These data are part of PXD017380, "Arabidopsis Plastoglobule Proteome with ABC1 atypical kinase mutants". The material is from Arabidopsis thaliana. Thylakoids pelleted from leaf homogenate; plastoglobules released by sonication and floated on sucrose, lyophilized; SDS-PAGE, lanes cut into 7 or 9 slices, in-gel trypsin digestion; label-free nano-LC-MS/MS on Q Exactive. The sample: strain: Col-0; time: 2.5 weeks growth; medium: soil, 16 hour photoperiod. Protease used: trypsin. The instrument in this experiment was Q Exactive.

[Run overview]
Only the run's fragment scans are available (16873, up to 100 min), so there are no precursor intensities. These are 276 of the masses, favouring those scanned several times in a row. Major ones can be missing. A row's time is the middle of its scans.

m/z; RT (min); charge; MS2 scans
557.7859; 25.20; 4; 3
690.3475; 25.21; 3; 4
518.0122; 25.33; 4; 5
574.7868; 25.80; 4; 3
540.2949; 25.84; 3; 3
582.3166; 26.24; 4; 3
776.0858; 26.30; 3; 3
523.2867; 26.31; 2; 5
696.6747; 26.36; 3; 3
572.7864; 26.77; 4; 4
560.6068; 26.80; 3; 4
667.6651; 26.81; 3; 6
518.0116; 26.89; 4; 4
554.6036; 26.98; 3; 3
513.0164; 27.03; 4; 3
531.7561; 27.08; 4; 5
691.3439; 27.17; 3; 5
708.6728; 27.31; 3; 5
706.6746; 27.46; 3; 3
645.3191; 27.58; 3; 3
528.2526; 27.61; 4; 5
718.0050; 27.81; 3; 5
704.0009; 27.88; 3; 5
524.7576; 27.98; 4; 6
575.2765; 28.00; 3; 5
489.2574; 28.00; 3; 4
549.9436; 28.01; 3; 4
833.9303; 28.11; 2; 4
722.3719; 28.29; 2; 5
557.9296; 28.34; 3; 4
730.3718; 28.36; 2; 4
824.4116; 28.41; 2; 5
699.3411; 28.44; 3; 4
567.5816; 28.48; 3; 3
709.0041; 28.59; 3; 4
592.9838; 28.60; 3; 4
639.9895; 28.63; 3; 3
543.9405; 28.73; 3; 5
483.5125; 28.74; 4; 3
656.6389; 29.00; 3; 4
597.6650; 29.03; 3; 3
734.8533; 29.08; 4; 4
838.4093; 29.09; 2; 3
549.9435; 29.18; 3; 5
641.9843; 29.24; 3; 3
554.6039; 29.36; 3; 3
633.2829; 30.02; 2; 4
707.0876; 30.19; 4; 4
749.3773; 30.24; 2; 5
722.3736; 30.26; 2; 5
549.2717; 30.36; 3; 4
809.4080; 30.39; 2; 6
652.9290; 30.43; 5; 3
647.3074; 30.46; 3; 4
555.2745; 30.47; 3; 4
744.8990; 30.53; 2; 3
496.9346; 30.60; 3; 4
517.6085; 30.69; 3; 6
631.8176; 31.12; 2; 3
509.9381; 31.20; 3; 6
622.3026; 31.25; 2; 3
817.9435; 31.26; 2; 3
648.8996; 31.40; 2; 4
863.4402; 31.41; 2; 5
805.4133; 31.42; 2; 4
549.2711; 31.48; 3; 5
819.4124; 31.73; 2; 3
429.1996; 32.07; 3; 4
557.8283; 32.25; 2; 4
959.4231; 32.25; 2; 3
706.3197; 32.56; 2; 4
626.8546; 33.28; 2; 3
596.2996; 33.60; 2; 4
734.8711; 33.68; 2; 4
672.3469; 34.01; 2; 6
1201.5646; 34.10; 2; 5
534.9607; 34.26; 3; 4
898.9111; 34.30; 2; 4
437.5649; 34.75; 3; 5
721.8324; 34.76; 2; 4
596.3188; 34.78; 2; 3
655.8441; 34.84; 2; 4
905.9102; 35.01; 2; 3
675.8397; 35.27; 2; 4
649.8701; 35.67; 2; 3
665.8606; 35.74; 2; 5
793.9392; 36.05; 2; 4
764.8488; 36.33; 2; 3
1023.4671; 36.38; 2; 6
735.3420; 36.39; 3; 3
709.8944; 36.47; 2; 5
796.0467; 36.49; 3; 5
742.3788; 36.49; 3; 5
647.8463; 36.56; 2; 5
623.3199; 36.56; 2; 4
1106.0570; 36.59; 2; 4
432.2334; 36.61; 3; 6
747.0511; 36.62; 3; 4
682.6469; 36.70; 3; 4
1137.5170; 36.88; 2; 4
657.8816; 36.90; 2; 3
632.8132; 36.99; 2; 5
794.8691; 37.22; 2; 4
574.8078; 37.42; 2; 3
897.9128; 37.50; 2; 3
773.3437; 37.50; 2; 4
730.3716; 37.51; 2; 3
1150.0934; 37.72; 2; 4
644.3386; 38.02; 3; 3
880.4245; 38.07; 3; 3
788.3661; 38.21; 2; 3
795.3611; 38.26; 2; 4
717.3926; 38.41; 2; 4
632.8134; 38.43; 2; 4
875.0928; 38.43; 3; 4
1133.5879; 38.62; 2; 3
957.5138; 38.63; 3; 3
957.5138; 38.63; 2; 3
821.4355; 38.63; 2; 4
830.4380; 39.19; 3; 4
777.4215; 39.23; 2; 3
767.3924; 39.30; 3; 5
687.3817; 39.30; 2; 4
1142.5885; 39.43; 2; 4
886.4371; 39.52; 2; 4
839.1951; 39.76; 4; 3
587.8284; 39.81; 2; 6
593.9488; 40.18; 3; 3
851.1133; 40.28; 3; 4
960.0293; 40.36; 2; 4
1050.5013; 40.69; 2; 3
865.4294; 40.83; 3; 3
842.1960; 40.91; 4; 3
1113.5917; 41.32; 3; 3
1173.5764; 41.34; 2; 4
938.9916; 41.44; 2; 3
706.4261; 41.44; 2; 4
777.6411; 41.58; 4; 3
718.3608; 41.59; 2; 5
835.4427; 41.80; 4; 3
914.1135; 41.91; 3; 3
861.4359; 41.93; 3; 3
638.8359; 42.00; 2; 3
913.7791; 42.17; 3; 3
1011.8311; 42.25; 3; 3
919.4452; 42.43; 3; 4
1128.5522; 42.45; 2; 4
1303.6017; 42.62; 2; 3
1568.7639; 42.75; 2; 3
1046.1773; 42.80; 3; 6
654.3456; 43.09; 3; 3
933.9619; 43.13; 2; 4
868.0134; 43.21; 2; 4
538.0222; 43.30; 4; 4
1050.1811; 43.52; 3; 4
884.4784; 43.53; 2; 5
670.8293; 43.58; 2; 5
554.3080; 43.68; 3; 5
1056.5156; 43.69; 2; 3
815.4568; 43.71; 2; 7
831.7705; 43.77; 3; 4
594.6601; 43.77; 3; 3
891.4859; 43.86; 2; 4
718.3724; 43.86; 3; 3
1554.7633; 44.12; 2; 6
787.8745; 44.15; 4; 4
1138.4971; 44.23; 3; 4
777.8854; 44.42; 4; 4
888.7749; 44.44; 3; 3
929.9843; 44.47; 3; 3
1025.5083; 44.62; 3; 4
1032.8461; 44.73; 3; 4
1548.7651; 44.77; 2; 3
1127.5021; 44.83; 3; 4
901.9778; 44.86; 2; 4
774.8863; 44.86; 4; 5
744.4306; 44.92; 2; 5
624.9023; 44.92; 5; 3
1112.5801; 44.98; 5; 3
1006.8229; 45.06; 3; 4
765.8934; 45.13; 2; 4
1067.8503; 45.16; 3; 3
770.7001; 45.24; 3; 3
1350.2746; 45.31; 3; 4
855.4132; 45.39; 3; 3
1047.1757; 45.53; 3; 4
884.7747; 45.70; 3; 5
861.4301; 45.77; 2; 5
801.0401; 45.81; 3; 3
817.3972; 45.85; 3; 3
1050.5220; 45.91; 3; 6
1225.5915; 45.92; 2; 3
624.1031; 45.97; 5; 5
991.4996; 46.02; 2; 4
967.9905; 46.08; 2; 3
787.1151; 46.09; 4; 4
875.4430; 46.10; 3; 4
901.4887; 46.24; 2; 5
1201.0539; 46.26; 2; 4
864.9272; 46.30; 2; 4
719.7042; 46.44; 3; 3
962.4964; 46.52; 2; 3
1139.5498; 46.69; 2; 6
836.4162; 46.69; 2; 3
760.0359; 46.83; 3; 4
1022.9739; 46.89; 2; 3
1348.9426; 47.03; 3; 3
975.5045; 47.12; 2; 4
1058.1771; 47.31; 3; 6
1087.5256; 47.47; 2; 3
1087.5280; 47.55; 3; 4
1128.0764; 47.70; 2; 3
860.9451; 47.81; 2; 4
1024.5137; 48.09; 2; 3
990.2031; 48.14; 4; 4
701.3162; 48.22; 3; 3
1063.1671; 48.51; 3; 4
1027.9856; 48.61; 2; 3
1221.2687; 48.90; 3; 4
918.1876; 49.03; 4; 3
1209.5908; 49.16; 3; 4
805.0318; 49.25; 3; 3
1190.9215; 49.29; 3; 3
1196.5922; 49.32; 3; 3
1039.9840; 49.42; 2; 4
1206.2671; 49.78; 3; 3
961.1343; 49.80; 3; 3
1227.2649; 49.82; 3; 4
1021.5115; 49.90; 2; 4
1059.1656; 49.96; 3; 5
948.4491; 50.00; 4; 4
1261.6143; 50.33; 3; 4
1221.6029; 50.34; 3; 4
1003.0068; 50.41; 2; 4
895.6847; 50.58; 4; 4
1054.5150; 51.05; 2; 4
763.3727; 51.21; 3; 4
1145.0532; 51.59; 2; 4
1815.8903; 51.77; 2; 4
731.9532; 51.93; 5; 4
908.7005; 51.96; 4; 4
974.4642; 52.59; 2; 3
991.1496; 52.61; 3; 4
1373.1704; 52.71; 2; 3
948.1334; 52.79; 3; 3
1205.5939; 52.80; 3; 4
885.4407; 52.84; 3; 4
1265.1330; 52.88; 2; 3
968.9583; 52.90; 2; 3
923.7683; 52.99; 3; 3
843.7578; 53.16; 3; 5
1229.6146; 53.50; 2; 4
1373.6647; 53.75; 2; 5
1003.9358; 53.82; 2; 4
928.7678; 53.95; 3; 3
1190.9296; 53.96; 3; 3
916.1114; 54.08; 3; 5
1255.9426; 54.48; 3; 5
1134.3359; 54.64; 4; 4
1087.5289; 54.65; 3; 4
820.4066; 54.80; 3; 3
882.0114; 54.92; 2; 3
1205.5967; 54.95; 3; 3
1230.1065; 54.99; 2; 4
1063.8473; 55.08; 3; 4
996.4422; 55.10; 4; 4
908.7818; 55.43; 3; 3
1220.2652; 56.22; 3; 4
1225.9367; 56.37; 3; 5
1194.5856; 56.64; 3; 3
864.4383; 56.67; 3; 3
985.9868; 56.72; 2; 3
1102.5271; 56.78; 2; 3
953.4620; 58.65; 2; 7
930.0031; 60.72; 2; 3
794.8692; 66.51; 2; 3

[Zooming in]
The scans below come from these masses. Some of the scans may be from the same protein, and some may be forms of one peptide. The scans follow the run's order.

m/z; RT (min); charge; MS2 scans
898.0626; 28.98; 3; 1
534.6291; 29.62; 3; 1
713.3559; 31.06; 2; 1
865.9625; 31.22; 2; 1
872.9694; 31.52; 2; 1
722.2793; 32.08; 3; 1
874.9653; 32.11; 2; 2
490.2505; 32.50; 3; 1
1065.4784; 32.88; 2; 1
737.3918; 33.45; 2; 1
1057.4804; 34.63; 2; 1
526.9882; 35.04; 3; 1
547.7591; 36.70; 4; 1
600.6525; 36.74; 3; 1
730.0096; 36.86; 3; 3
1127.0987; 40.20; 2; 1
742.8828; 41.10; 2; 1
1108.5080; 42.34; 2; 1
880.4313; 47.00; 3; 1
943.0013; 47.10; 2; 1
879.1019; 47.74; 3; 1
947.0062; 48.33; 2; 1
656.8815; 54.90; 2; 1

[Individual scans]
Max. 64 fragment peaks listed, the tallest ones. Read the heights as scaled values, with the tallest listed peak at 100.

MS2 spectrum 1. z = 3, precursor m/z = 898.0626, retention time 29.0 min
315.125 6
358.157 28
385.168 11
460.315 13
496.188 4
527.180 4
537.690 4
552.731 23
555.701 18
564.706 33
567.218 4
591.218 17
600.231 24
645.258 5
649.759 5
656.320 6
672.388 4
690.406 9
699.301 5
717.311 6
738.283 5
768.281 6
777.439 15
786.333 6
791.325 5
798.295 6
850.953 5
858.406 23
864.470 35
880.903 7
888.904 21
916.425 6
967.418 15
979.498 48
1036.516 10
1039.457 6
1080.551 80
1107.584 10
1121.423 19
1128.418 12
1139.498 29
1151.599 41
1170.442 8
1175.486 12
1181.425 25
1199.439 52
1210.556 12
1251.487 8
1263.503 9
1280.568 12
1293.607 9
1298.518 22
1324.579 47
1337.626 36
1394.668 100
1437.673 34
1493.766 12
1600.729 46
Possible sequences:
1) SPAESSSASENGAVGGEATDSSTETVIK with an aluminium ion in place of three protons (+23.958 Da); the site is not settled [40%]
2) other [60%]
Annotation: 1394.67 [y14] | 1080.55 [y10] | 1199.44 [b13] | 979.50 [y9] | 1151.60 [y11] | 1337.63 [y13] | 864.47 [y8] | 1181.43 [b13-H2O] | 1298.52 [b14] | 777.44 [y7] | 460.32 [y4] | 1128.42 [b12] | 385.17 [b4] | 690.41 [y6] | 786.33 [b9-H2O] | 717.31 [b8] | 699.30 [b8-H2O] | 672.39 [y6-H2O]

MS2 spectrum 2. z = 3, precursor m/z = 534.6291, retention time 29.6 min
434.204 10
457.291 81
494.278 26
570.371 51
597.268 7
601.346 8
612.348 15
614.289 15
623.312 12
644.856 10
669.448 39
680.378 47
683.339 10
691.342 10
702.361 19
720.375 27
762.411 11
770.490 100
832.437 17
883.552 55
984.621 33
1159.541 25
Possible sequences:
1) LEASGC[+57.0215]TLTVLPGRK [99%]
Annotation: 770.49 [y7] | 457.29 [y4] | 570.37 [y5] | 680.38 [y13++] | 669.45 [y6] | 984.62 [y9] | 644.86 [y12++] | 601.35 [y11++]

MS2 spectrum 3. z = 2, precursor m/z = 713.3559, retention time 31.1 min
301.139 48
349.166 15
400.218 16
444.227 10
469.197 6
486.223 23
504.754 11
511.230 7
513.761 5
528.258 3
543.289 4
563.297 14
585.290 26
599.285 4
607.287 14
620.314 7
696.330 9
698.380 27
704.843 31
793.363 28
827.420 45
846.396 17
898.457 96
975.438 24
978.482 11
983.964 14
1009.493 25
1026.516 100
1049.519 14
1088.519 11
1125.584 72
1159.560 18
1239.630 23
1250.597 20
Possible sequences:
1) WNVQAEIVHC[+57.0215]R[+14.0157] [90%]
Annotation: 1026.52 [y8] | 898.46 [y7] | 1125.58 [y9] | 827.42 [y6] | 704.84 [precursor-NH3++] | 698.38 [y5] | 585.29 [y4] | 1009.49 [y8-NH3] | 486.22 [y3] | 1239.63 [y10] | 349.17 [y2] | 563.30 [y9++] | 504.75 [y8-H2O++] | 620.31 [y10++] | 511.23 [b4-NH3] | 469.20 [y3-NH3] | 513.76 [y8++] | 528.26 [b4]

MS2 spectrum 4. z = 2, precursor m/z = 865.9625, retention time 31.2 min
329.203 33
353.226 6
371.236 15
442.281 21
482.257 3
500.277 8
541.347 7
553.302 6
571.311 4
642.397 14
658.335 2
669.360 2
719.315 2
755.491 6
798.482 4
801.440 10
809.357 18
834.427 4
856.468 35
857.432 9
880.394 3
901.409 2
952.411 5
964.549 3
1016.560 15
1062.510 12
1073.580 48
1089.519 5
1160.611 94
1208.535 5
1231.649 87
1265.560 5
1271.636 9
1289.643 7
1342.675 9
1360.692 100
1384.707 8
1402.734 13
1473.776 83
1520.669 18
Possible sequences:
1) EKLEASGC[+57.0215]TLTVLPGR [99%]
Annotation: 1360.69 [y13] | 1160.61 [y11] | 1231.65 [y12] | 1473.78 [y14] | 1073.58 [y10] | 442.28 [y4] | 1016.56 [y9] | 642.40 [y6] | 1402.73 [b13] | 801.44 [y15++] | 1271.64 [b12-H2O] | 1342.68 [y13-H2O] | 1384.71 [b13-H2O] | 500.28 [b4] | 1289.64 [b12] | 541.35 [y5] | 553.30 [b5-H2O] | 1089.52 [b10] | 571.31 [b5]

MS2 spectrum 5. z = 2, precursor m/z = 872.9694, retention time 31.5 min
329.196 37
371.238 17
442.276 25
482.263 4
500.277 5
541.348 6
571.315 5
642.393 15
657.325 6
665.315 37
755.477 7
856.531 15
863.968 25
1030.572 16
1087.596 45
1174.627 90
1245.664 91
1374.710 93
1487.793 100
Against scan 4, this peptide measures about 14.01 Da heavier. Shared peaks include that scan's b4, b5, y4, y5 and y6. Shifted by that mass: that scan's y9 to 1030.57, y10 to 1087.60, y11 to 1174.63, y12 to 1245.66, y13 to 1374.71.
Possible sequences:
1) EKLEASGC[+71.0371]TLTVLPGR [90%]
Annotation: 1487.79 [y14] | 1374.71 [y13] | 1245.66 [y12] | 1174.63 [y11] | 1087.60 [y10] | 329.20 [y3] | 863.97 [precursor-H2O++] | 442.28 [y4] | 1030.57 [y9] | 856.53 [y8] | 642.39 [y6] | 755.48 [y7] | 541.35 [y5] | 500.28 [b4] | 571.32 [b5] | 482.26 [b4-H2O]

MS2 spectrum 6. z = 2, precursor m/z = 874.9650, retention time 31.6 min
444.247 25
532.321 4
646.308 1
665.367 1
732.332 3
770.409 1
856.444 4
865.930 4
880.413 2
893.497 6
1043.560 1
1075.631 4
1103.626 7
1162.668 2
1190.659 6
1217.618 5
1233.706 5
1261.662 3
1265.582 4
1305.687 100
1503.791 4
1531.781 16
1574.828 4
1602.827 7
Possible sequences:
1) YVIRPYTPISDPEAK [99%]
Annotation: 1305.69 [b11] | 444.25 [y4] | 1531.78 [b13] | 1602.83 [b14] | 1103.63 [b9] | 1190.66 [b10] | 893.50 [b7] | 1217.62 [y11] | 1075.63 [a9] | 1574.83 [a14] | 1503.79 [a13] | 856.44 [y8] | 532.32 [b4] | 1162.67 [a10] | 646.31 [y6]

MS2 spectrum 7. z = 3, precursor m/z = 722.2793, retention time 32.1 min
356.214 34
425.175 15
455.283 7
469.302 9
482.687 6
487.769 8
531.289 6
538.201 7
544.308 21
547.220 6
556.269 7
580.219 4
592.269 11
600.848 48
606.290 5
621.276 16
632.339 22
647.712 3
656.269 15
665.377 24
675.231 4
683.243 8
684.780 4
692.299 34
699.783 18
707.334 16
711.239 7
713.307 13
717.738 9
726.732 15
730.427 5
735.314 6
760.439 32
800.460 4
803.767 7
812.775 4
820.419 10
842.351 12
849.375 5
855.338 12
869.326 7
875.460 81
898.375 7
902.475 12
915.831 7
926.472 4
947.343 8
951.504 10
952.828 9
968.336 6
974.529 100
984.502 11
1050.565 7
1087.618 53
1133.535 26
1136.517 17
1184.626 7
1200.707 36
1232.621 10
Possible sequences: no peptide assigned
A peptide near this m/z would explain some peaks: IELLVDKTENLR (2+, m/z 721.92): 469.30 [b4] | 531.29 [y4] | 632.34 [y5] | 875.46 [y7] | 974.53 [y8] | 1087.62 [y9]

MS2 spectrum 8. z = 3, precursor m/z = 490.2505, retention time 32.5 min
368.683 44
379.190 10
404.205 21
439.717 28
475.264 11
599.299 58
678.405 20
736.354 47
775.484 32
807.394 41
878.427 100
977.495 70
Possible sequences:
1) TYNIVAAHGYFGR [90%]
Annotation: 878.43 [y8] | 977.50 [y9] | 599.30 [y5] | 736.35 [y6] | 368.68 [y6++] | 807.39 [y7] | 439.72 [y8++] | 404.21 [y7++]

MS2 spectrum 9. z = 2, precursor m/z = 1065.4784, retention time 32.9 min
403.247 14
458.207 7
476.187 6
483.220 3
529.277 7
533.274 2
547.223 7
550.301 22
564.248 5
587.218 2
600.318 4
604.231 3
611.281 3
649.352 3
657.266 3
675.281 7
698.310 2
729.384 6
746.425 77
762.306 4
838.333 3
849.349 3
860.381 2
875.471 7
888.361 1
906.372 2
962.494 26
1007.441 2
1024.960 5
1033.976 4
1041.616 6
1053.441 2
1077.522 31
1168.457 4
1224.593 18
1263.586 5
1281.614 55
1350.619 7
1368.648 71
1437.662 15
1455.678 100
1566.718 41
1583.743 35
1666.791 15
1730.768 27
Possible sequences:
1) AQEAM[+15.9949]QSSGFDSEPVFNAAK [99%]
Annotation: 1455.68 [y14] | 746.43 [y7] | 1368.65 [y13] | 1281.61 [y12] | 1566.72 [y15-NH3] | 1583.74 [y15] | 1077.52 [y10] | 1730.77 [y16] | 962.49 [y9] | 550.30 [y5] | 1224.59 [y11] | 1437.66 [y14-H2O] | 675.28 [b6] | 529.28 [internal PVFNA] | 1350.62 [y13-H2O] | 547.22 [b5] | 875.47 [y8] | 729.38 [y7-NH3] | 476.19 [internal QEAM[+15.9949]] | 1263.59 [y12-H2O] | 600.32 [internal PVFNAA] | 762.31 [b7] | 1168.46 [b11] | 483.22 [b5-CH4SO] | 611.28 [b6-CH4SO] | 849.35 [b8] | 657.27 [b6-H2O] | 533.27 [y5-NH3] | 1053.44 [b10] | 698.31 [b7-CH4SO] | 906.37 [b9] | 888.36 [b9-H2O]

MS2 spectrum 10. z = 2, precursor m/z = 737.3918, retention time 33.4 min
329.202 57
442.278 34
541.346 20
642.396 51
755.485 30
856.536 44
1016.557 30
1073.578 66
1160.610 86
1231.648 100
Relative to scan 2, the neutral mass is about 128.10 Da lighter. Shifted by that mass: scan 2's y5 to 442.28 (y4 here), y6 to 541.35 (y5 here), y7 to 642.40 (y6 here).
Possible sequences:
1) LEASGC[+57.0215]TLTVLPGR [99%]
Annotation: 1231.65 [y12] | 1160.61 [y11] | 1073.58 [y10] | 642.40 [y6] | 442.28 [y4] | 1016.56 [y9] | 755.49 [y7] | 541.35 [y5]

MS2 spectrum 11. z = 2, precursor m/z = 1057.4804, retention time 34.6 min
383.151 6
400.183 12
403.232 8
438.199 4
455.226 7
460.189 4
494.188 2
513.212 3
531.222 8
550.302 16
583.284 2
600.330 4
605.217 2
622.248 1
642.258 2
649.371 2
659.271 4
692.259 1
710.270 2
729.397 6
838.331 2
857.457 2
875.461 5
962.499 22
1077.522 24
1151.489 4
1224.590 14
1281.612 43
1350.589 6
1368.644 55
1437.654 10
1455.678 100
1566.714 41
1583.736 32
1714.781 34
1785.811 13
Against scan 9, the neutral mass is about 16.00 Da lighter. Shared peaks include scan 9's y8, y9, y10, y11, y12, y13, y14 and y15. Moved by the same mass: scan 9's b5 to 531.22, y16 to 1714.78.
Possible sequences:
1) AQEAMQSSGFDSEPVFNAAK [99%]
Annotation: 1455.68 [y14] | 1368.64 [y13] | 1281.61 [y12] | 1566.71 [y15-NH3] | 1714.78 [y16] | 1583.74 [y15] | 1077.52 [y10] | 962.50 [y9] | 550.30 [y5] | 1224.59 [y11] | 1785.81 [y17] | 400.18 [b4] | 1437.65 [y14-H2O] | 403.23 [y4] | 531.22 [b5] | 729.40 [y7-NH3] | 875.46 [y8] | 460.19 [internal QEAM] | 513.21 [b5-H2O] | 857.46 [y8-H2O] | 642.26 [b6-NH3] | 649.37 [y6]

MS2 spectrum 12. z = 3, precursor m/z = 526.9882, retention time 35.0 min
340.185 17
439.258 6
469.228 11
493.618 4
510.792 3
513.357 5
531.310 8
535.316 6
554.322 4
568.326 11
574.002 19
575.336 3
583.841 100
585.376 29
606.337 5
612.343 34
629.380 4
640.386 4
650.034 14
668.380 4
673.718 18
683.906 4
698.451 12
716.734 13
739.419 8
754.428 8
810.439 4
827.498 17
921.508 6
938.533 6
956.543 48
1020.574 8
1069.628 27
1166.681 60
Possible sequences:
1) VISIPLEELPNKVK [99%]
Annotation: 583.84 [y10++] | 1166.68 [y10] | 956.54 [y8] | 585.38 [y5] | 1069.63 [y9] | 340.19 [internal PLE] | 827.50 [y7] | 698.45 [y6] | 469.23 [internal PLEE] | 535.32 [y9++] | 938.53 [y8-H2O] | 640.39 [y11++] | 683.91 [y12++] | 575.34 [y10-NH3++]

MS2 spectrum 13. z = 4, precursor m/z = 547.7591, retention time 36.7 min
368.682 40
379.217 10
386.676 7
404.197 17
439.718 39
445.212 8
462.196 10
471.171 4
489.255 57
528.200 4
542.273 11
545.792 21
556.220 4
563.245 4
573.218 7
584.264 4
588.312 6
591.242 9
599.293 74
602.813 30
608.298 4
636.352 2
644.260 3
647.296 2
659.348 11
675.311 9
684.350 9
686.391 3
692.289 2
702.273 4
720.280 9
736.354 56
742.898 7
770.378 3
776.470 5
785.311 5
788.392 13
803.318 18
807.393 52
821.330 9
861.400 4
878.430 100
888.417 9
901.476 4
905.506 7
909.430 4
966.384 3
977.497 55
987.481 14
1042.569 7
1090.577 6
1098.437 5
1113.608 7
Compared with scan 8, this peptide measures about 719.28 Da heavier. The peaks in common include scan 8's y5, y6, y6++, y7, y7++, y8, y8++ and y9.
Possible sequences:
1) FGQEEETYNIVAAHGYFGR [99%]
Annotation: 878.43 [y8] | 599.29 [y5] | 489.26 [y9++] | 736.35 [y6] | 977.50 [y9] | 807.39 [y7] | 368.68 [y6++] | 439.72 [y8++] | 602.81 [y11++] | 545.79 [y10++] | 803.32 [b7-H2O] | 404.20 [y7++] | 542.27 [y4] | 462.20 [b4] | 684.35 [y12++] | 821.33 [b7] | 720.28 [b6] | 591.24 [b5] | 1090.58 [y10] | 1098.44 [b9] | 563.25 [a5] | 702.27 [b6-H2O] | 861.40 [y8-NH3] | 966.38 [b8-H2O] | 692.29 [a6]

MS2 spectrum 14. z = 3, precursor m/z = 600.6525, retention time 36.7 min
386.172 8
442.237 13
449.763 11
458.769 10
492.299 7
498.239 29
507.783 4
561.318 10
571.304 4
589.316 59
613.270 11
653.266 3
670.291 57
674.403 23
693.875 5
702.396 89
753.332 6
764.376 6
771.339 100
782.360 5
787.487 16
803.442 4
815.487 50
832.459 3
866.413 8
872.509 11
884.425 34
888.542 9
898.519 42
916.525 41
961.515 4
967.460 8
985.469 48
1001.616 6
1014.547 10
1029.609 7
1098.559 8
Possible sequences:
1) RGDLFLLTLTGDGEHR [99%]
Annotation: 771.34 [y7] | 702.40 [b6] | 589.32 [b5] | 670.29 [y6] | 815.49 [b7] | 985.47 [y9] | 898.52 [b8-H2O] | 916.53 [b8] | 884.43 [y8] | 498.24 [y4] | 674.40 [a6] | 787.49 [a7] | 442.24 [b4] | 449.76 [b8-H2O++] | 613.27 [y5] | 458.77 [b8++] | 561.32 [a5] | 386.17 [y7++] | 967.46 [y9-H2O] | 1098.56 [y10] | 866.41 [y8-H2O] | 1029.61 [b9] | 753.33 [y7-H2O] | 1001.62 [a9] | 571.30 [b5-H2O] | 653.27 [y6-NH3]

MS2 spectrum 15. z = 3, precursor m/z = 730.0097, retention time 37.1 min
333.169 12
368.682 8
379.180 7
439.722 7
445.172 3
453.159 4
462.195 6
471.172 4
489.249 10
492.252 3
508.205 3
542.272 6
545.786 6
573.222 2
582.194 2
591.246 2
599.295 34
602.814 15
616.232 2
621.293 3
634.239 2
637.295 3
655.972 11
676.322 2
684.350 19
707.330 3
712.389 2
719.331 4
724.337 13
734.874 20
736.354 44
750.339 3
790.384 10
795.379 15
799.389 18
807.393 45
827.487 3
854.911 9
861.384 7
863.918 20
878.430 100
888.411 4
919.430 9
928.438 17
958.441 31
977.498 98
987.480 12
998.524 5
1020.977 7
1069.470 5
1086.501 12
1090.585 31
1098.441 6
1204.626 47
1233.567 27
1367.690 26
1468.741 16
Same neutral mass as scan 13, at another charge and at about the same time. Shared peaks include that scan's y7, y8, y8++, y9, y9++, y10, y11++ and y12++.
Possible sequences:
1) FGQEEETYNIVAAHGYFGR [99%]
Annotation: 878.43 [y8] | 977.50 [y9] | 1204.63 [y11] | 807.39 [y7] | 736.35 [y6] | 599.30 [y5] | 1090.59 [y10] | 1367.69 [y12] | 734.87 [y13++] | 863.92 [y15++] | 684.35 [y12++] | 799.39 [y14++] | 928.44 [y16++] | 1468.74 [y13] | 602.81 [y11++] | 724.34 [precursor-NH3+++] | 489.25 [y9++] | 790.38 [y14-H2O++] | 919.43 [y16-H2O++] | 854.91 [y15-H2O++] | 368.68 [y6++] | 439.72 [y8++] | 1020.98 [y18++] | 542.27 [y4] | 1098.44 [b9] | 462.20 [b4] | 719.33 [y6-NH3] | 445.17 [b4-NH3] | 508.21 [internal ETYN] | 591.25 [b5]
Likely co-fragmented peptide: LIFQYASFNNSR (2+, m/z 730.37): 795.38 [y7] | 958.44 [y8] | 1086.50 [y9] | 1233.57 [y10]

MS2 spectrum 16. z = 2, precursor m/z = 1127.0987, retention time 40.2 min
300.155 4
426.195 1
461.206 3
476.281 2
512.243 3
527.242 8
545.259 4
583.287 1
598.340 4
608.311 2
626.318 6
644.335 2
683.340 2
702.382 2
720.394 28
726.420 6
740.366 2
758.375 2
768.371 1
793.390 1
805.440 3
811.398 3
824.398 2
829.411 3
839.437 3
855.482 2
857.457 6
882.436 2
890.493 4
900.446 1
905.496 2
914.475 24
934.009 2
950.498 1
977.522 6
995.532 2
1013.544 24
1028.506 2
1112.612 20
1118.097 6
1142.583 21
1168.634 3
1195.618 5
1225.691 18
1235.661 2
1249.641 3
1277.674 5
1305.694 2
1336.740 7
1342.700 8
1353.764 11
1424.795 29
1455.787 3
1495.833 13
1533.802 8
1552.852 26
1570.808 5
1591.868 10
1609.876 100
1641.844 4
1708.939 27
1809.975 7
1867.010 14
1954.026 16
Possible sequences:
1) DLASGTVGGAAQLVVGHPFDTIK [99%]
Annotation: 1609.88 [y16] | 1424.80 [y13] | 720.39 [y6] | 1708.94 [y17] | 1552.85 [y15] | 914.48 [y8] | 1013.54 [y9] | 1112.61 [y10] | 1225.69 [y11] | 1954.03 [y20] | 1867.01 [y19] | 1495.83 [y14] | 1353.76 [y12] | 1591.87 [y16-H2O] | 1533.80 [b17] | 527.24 [b6-H2O] | 1336.74 [y12-NH3] | 1809.98 [y18] | 977.52 [y20++] | 626.32 [b7-H2O] | 857.46 [y7] | 1118.10 [precursor-H2O++] | 300.16 [b3] | 545.26 [b6] | 805.44 [y16++] | 811.40 [b10-H2O] | 829.41 [b10] | 461.21 [internal PFDT] | 839.44 [y7-H2O] | 702.38 [y6-H2O] | 740.37 [b9-H2O] | 1028.51 [b12] | 683.34 [b8-H2O] | 995.53 [y9-H2O] | 882.44 [b11-H2O] | 905.50 [y18++] | 644.34 [b7] | 934.01 [y19++] | 758.38 [b9] | 426.20 [b5-H2O] | 900.45 [b11]

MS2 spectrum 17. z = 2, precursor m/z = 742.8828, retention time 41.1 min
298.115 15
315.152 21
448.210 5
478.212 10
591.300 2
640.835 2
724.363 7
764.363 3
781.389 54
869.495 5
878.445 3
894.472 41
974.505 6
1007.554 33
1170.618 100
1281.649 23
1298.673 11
Possible sequences:
1) WQYLIGYLGSER [99%]
Annotation: 1170.62 [y10] | 781.39 [y7] | 894.47 [y8] | 1007.55 [y9] | 1281.65 [y11-NH3] | 298.12 [b2-NH3] | 1298.67 [y11] | 478.21 [b3] | 724.36 [y6] | 448.21 [y4] | 764.36 [y7-NH3] | 591.30 [b4] | 640.84 [y11-H2O++]

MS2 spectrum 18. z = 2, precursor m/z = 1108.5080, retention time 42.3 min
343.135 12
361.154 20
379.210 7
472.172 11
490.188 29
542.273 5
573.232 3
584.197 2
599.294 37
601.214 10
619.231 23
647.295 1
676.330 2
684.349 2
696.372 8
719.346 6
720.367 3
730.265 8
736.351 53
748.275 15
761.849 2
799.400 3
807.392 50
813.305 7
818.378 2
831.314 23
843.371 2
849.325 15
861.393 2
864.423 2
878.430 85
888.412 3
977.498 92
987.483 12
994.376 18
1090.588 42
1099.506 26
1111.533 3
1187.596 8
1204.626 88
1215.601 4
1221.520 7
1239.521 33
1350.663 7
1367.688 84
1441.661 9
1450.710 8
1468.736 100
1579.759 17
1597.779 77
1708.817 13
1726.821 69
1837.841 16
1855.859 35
Relative to scan 13, this peptide measures about 27.99 Da heavier. The peaks in common include that scan's y4, y5, y6, y7, y8, y9, y10 and y12++. Moved by the same mass: that scan's b4 to 490.19, b5 to 619.23, b6 to 748.28, b7 to 849.33.
Possible sequences:
1) [+27.9949]-FGQEEETYNIVAAHGYFGR [85%]
2) other [15%]
Annotation: 1468.74 [y13] | 977.50 [y9] | 1204.63 [y11] | 878.43 [y8] | 1367.69 [y12] | 1597.78 [y14] | 1726.82 [y15] | 736.35 [y6] | 807.39 [y7] | 1090.59 [y10] | 599.29 [y5] | 1855.86 [y16] | 1239.52 [b10] | 490.19 [b4] | 1099.51 [precursor-H2O++] | 831.31 [b7-H2O] | 619.23 [b5] | 361.15 [b3] | 994.38 [b8-H2O] | 1579.76 [y14-H2O] | 1837.84 [y16-H2O] | 748.28 [b6] | 849.33 [b7] | 1708.82 [y15-H2O] | 1450.71 [y13-H2O] | 730.27 [b6-H2O] | 1187.60 [y11-NH3] | 379.21 [y3] | 1221.52 [b10-H2O] | 1350.66 [y12-NH3] | 542.27 [y4] | 799.40 [y14++] | 861.39 [y8-NH3] | 684.35 [y12++]

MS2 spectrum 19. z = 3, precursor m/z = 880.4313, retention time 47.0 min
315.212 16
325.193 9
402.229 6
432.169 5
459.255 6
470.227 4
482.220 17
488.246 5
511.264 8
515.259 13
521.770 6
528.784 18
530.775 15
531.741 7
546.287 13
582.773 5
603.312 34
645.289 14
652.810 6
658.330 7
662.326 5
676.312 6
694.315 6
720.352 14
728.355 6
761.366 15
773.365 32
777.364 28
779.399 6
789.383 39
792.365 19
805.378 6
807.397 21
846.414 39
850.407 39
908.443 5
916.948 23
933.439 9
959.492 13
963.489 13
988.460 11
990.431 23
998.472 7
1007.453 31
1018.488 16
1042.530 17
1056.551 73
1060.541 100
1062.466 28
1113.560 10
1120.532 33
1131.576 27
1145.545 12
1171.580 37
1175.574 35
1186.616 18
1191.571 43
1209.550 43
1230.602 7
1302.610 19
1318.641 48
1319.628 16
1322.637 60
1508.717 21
Possible sequences:
1) LTGTDVGYPGGLW[+3.9949]FDPLGWGSGSPAK [40%]
2) LTGTDVGYPGGLWFDPLGW[+3.9949]GSGSPAK [30%]
3) other [30%]
The doubt is over which residue is modified.
Annotation under the best match: 1056.55 [y11] | 1318.64 [y13] | 789.38 [y8] | 846.41 [y9] | 1171.58 [y12] | 1175.57 [y23-H2O++] | 603.31 [y7] | 1131.58 [b12] | 916.95 [y18++] | 807.40 [b8] | 1508.72 [y14] | 528.78 [y11++] | 1018.49 [b11] | 959.49 [y10] | 515.26 [internal PGGLW[+3.9949]] | 546.29 [y6] | 1113.56 [b12-H2O] | 511.26 [internal PLGWG] | 998.47 [y19++] | 459.26 [y5] | 402.23 [y4] | 908.44 [y18-NH3++] | 662.33 [internal PGGLW[+3.9949]F] | 470.23 [b5-H2O]

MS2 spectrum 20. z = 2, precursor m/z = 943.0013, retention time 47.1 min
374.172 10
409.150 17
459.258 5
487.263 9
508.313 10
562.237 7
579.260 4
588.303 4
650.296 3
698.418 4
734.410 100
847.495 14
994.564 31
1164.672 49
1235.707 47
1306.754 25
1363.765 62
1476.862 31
Possible sequences:
1) W[+3.9949]AM[+15.9949]LGAAGIFIPEFLTK [90%]
Annotation: 734.41 [y6] | 1363.77 [y13] | 1164.67 [y10] | 1235.71 [y11] | 994.56 [y8] | 1476.86 [y14] | 1306.75 [y12] | 409.15 [b3] | 847.50 [y7] | 374.17 [internal PEF] | 508.31 [y4] | 579.26 [b5] | 588.30 [internal PEFLT] | 650.30 [b6]

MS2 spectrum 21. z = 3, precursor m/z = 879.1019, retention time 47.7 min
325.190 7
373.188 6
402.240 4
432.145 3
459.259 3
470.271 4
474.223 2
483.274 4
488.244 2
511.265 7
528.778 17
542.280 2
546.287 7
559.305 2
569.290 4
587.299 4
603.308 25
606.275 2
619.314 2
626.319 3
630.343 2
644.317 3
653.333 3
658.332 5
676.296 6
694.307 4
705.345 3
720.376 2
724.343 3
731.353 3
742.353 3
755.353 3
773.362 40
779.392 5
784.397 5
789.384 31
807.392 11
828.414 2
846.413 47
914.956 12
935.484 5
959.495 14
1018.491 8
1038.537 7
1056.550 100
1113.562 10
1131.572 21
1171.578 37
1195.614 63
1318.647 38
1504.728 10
Possible sequences:
1) LTGTDVGYPGGLWFDPLGWGSGSPAK [99%]
Annotation: 1056.55 [y11] | 846.41 [y9] | 1318.65 [y13] | 1171.58 [y12] | 789.38 [y8] | 603.31 [y7] | 1131.57 [b12] | 528.78 [y11++] | 959.50 [y10] | 914.96 [y18++] | 807.39 [b8] | 1504.73 [y14] | 1113.56 [b12-H2O] | 1018.49 [b11] | 325.19 [internal PGGL] | 511.27 [internal PGGLW] | 546.29 [y6] | 1038.54 [y11-H2O] | 658.33 [internal PGGLWF] | 779.39 [a8] | 402.24 [y4] | 587.30 [b6] | 569.29 [b6-H2O] | 644.32 [b7] | 459.26 [y5] | 626.32 [b7-H2O] | 828.41 [y9-H2O] | 488.24 [b5]

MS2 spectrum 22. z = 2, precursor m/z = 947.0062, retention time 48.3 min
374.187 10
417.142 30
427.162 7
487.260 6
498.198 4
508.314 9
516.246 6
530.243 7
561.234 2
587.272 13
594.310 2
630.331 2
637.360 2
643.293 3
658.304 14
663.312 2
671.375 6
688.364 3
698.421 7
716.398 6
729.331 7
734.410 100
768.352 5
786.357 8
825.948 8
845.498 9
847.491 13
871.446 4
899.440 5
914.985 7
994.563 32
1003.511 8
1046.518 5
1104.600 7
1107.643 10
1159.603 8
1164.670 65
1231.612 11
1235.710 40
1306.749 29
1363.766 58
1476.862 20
Compared with scan 20, this peptide measures about 8.01 Da heavier. Recurring here: scan 20's y6, y7, y8, y10, y11, y12, y13 and y14. Shifted by that mass: scan 20's b5 to 587.27, b6 to 658.30.
Possible sequences:
1) [+27.9949]-WAMLGAAGIFIPEFLTK [85%]
2) other [15%]
Annotation: 734.41 [y6] | 1164.67 [y10] | 1363.77 [y13] | 1235.71 [y11] | 994.56 [y8] | 1306.75 [y12] | 1476.86 [y14] | 658.30 [b6] | 847.49 [y7] | 587.27 [b5] | 1107.64 [y9] | 508.31 [y4] | 786.36 [b8] | 1159.60 [b11] | 729.33 [b7] | 530.24 [b4] | 716.40 [y6-H2O] | 487.26 [internal FIPE] | 899.44 [b9] | 1046.52 [b10] | 768.35 [b8-H2O] | 871.45 [a9] | 637.36 [y5]

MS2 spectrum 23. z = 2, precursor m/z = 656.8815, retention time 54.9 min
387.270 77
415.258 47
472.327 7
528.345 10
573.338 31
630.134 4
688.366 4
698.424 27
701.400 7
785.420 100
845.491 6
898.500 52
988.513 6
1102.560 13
Possible sequences:
1) LPDMKSLIPVVT [60%]
2) other [40%]
Annotation: 785.42 [b7] | 898.50 [b8] | 415.26 [y4] | 528.35 [y5]

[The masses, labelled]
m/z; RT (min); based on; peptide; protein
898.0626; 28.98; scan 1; SPAESSSASENGAVGGEATDSSTETVIK and an aluminium ion in place of three protons (+23.958 Da), position not fixed by the fragments (only a guess); LIL3.2, if the peptide is right
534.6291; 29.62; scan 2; LEASGC[+57.0215]TLTVLPGRK; RPL15
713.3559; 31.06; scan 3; WNVQAEIVHC[+57.0215]R[+14.0157]; LHCA2
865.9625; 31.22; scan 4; EKLEASGC[+57.0215]TLTVLPGR; RPL15
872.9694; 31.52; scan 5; EKLEASGC[+71.0371]TLTVLPGR; RPL15
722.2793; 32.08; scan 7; no label; -
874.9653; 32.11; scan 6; YVIRPYTPISDPEAK; CBR2
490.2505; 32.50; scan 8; TYNIVAAHGYFGR; psbA
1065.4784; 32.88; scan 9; AQEAM[+15.9949]QSSGFDSEPVFNAAK; CAS
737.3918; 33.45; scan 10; LEASGC[+57.0215]TLTVLPGR; RPL15
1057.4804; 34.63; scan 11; AQEAMQSSGFDSEPVFNAAK; CAS
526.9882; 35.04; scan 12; VISIPLEELPNKVK; CAS
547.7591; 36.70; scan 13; FGQEEETYNIVAAHGYFGR; psbA
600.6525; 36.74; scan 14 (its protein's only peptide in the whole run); RGDLFLLTLTGDGEHR; ECI2 (rests on one peptide)
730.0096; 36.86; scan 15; FGQEEETYNIVAAHGYFGR; psbA
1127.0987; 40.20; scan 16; DLASGTVGGAAQLVVGHPFDTIK; BOU
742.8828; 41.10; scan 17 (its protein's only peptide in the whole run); WQYLIGYLGSER; hypothetical protein (A0A7G2EPN7) (rests on one peptide)
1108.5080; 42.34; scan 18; [+27.9949]-FGQEEETYNIVAAHGYFGR; psbA
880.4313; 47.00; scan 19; LTGTDVGYPGGLW[+3.9949]FDPLGWGSGSPAK (only a guess); LHCA2, if the peptide is right
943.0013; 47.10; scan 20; W[+3.9949]AM[+15.9949]LGAAGIFIPEFLTK; LHCA2
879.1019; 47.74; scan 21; LTGTDVGYPGGLWFDPLGWGSGSPAK; LHCA2
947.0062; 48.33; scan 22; [+27.9949]-WAMLGAAGIFIPEFLTK; LHCA2
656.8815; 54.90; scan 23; LPDMKSLIPVVT (uncertain); PTAC16, if the peptide is right

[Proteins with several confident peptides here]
- Scans 2, 4, 5 and 10: 3 peptides of Large ribosomal subunit protein uL15c (RPL15, P25873). These scans cover residues 224-240 of its 277 residues.
- Scans 3, 20, 21 and 22: 3 peptides of Photosystem I chlorophyll a/b-binding protein 2, chloroplastic (LHCA2, Q9SYW8). These scans cover residues 89-116 and 176-201 of its 257 residues. Scan 19 may belong here too.
- Scans 8, 13, 15 and 18: 2 peptides of Photosystem II protein D1 (psbA, P83755). These scans cover residues 239-257 of its 353 residues.
- Scans 9, 11 and 12: 2 peptides of Calcium sensing receptor, chloroplastic (CAS, Q9FN48). These scans cover residues 135-154 and 262-275 of its 387 residues.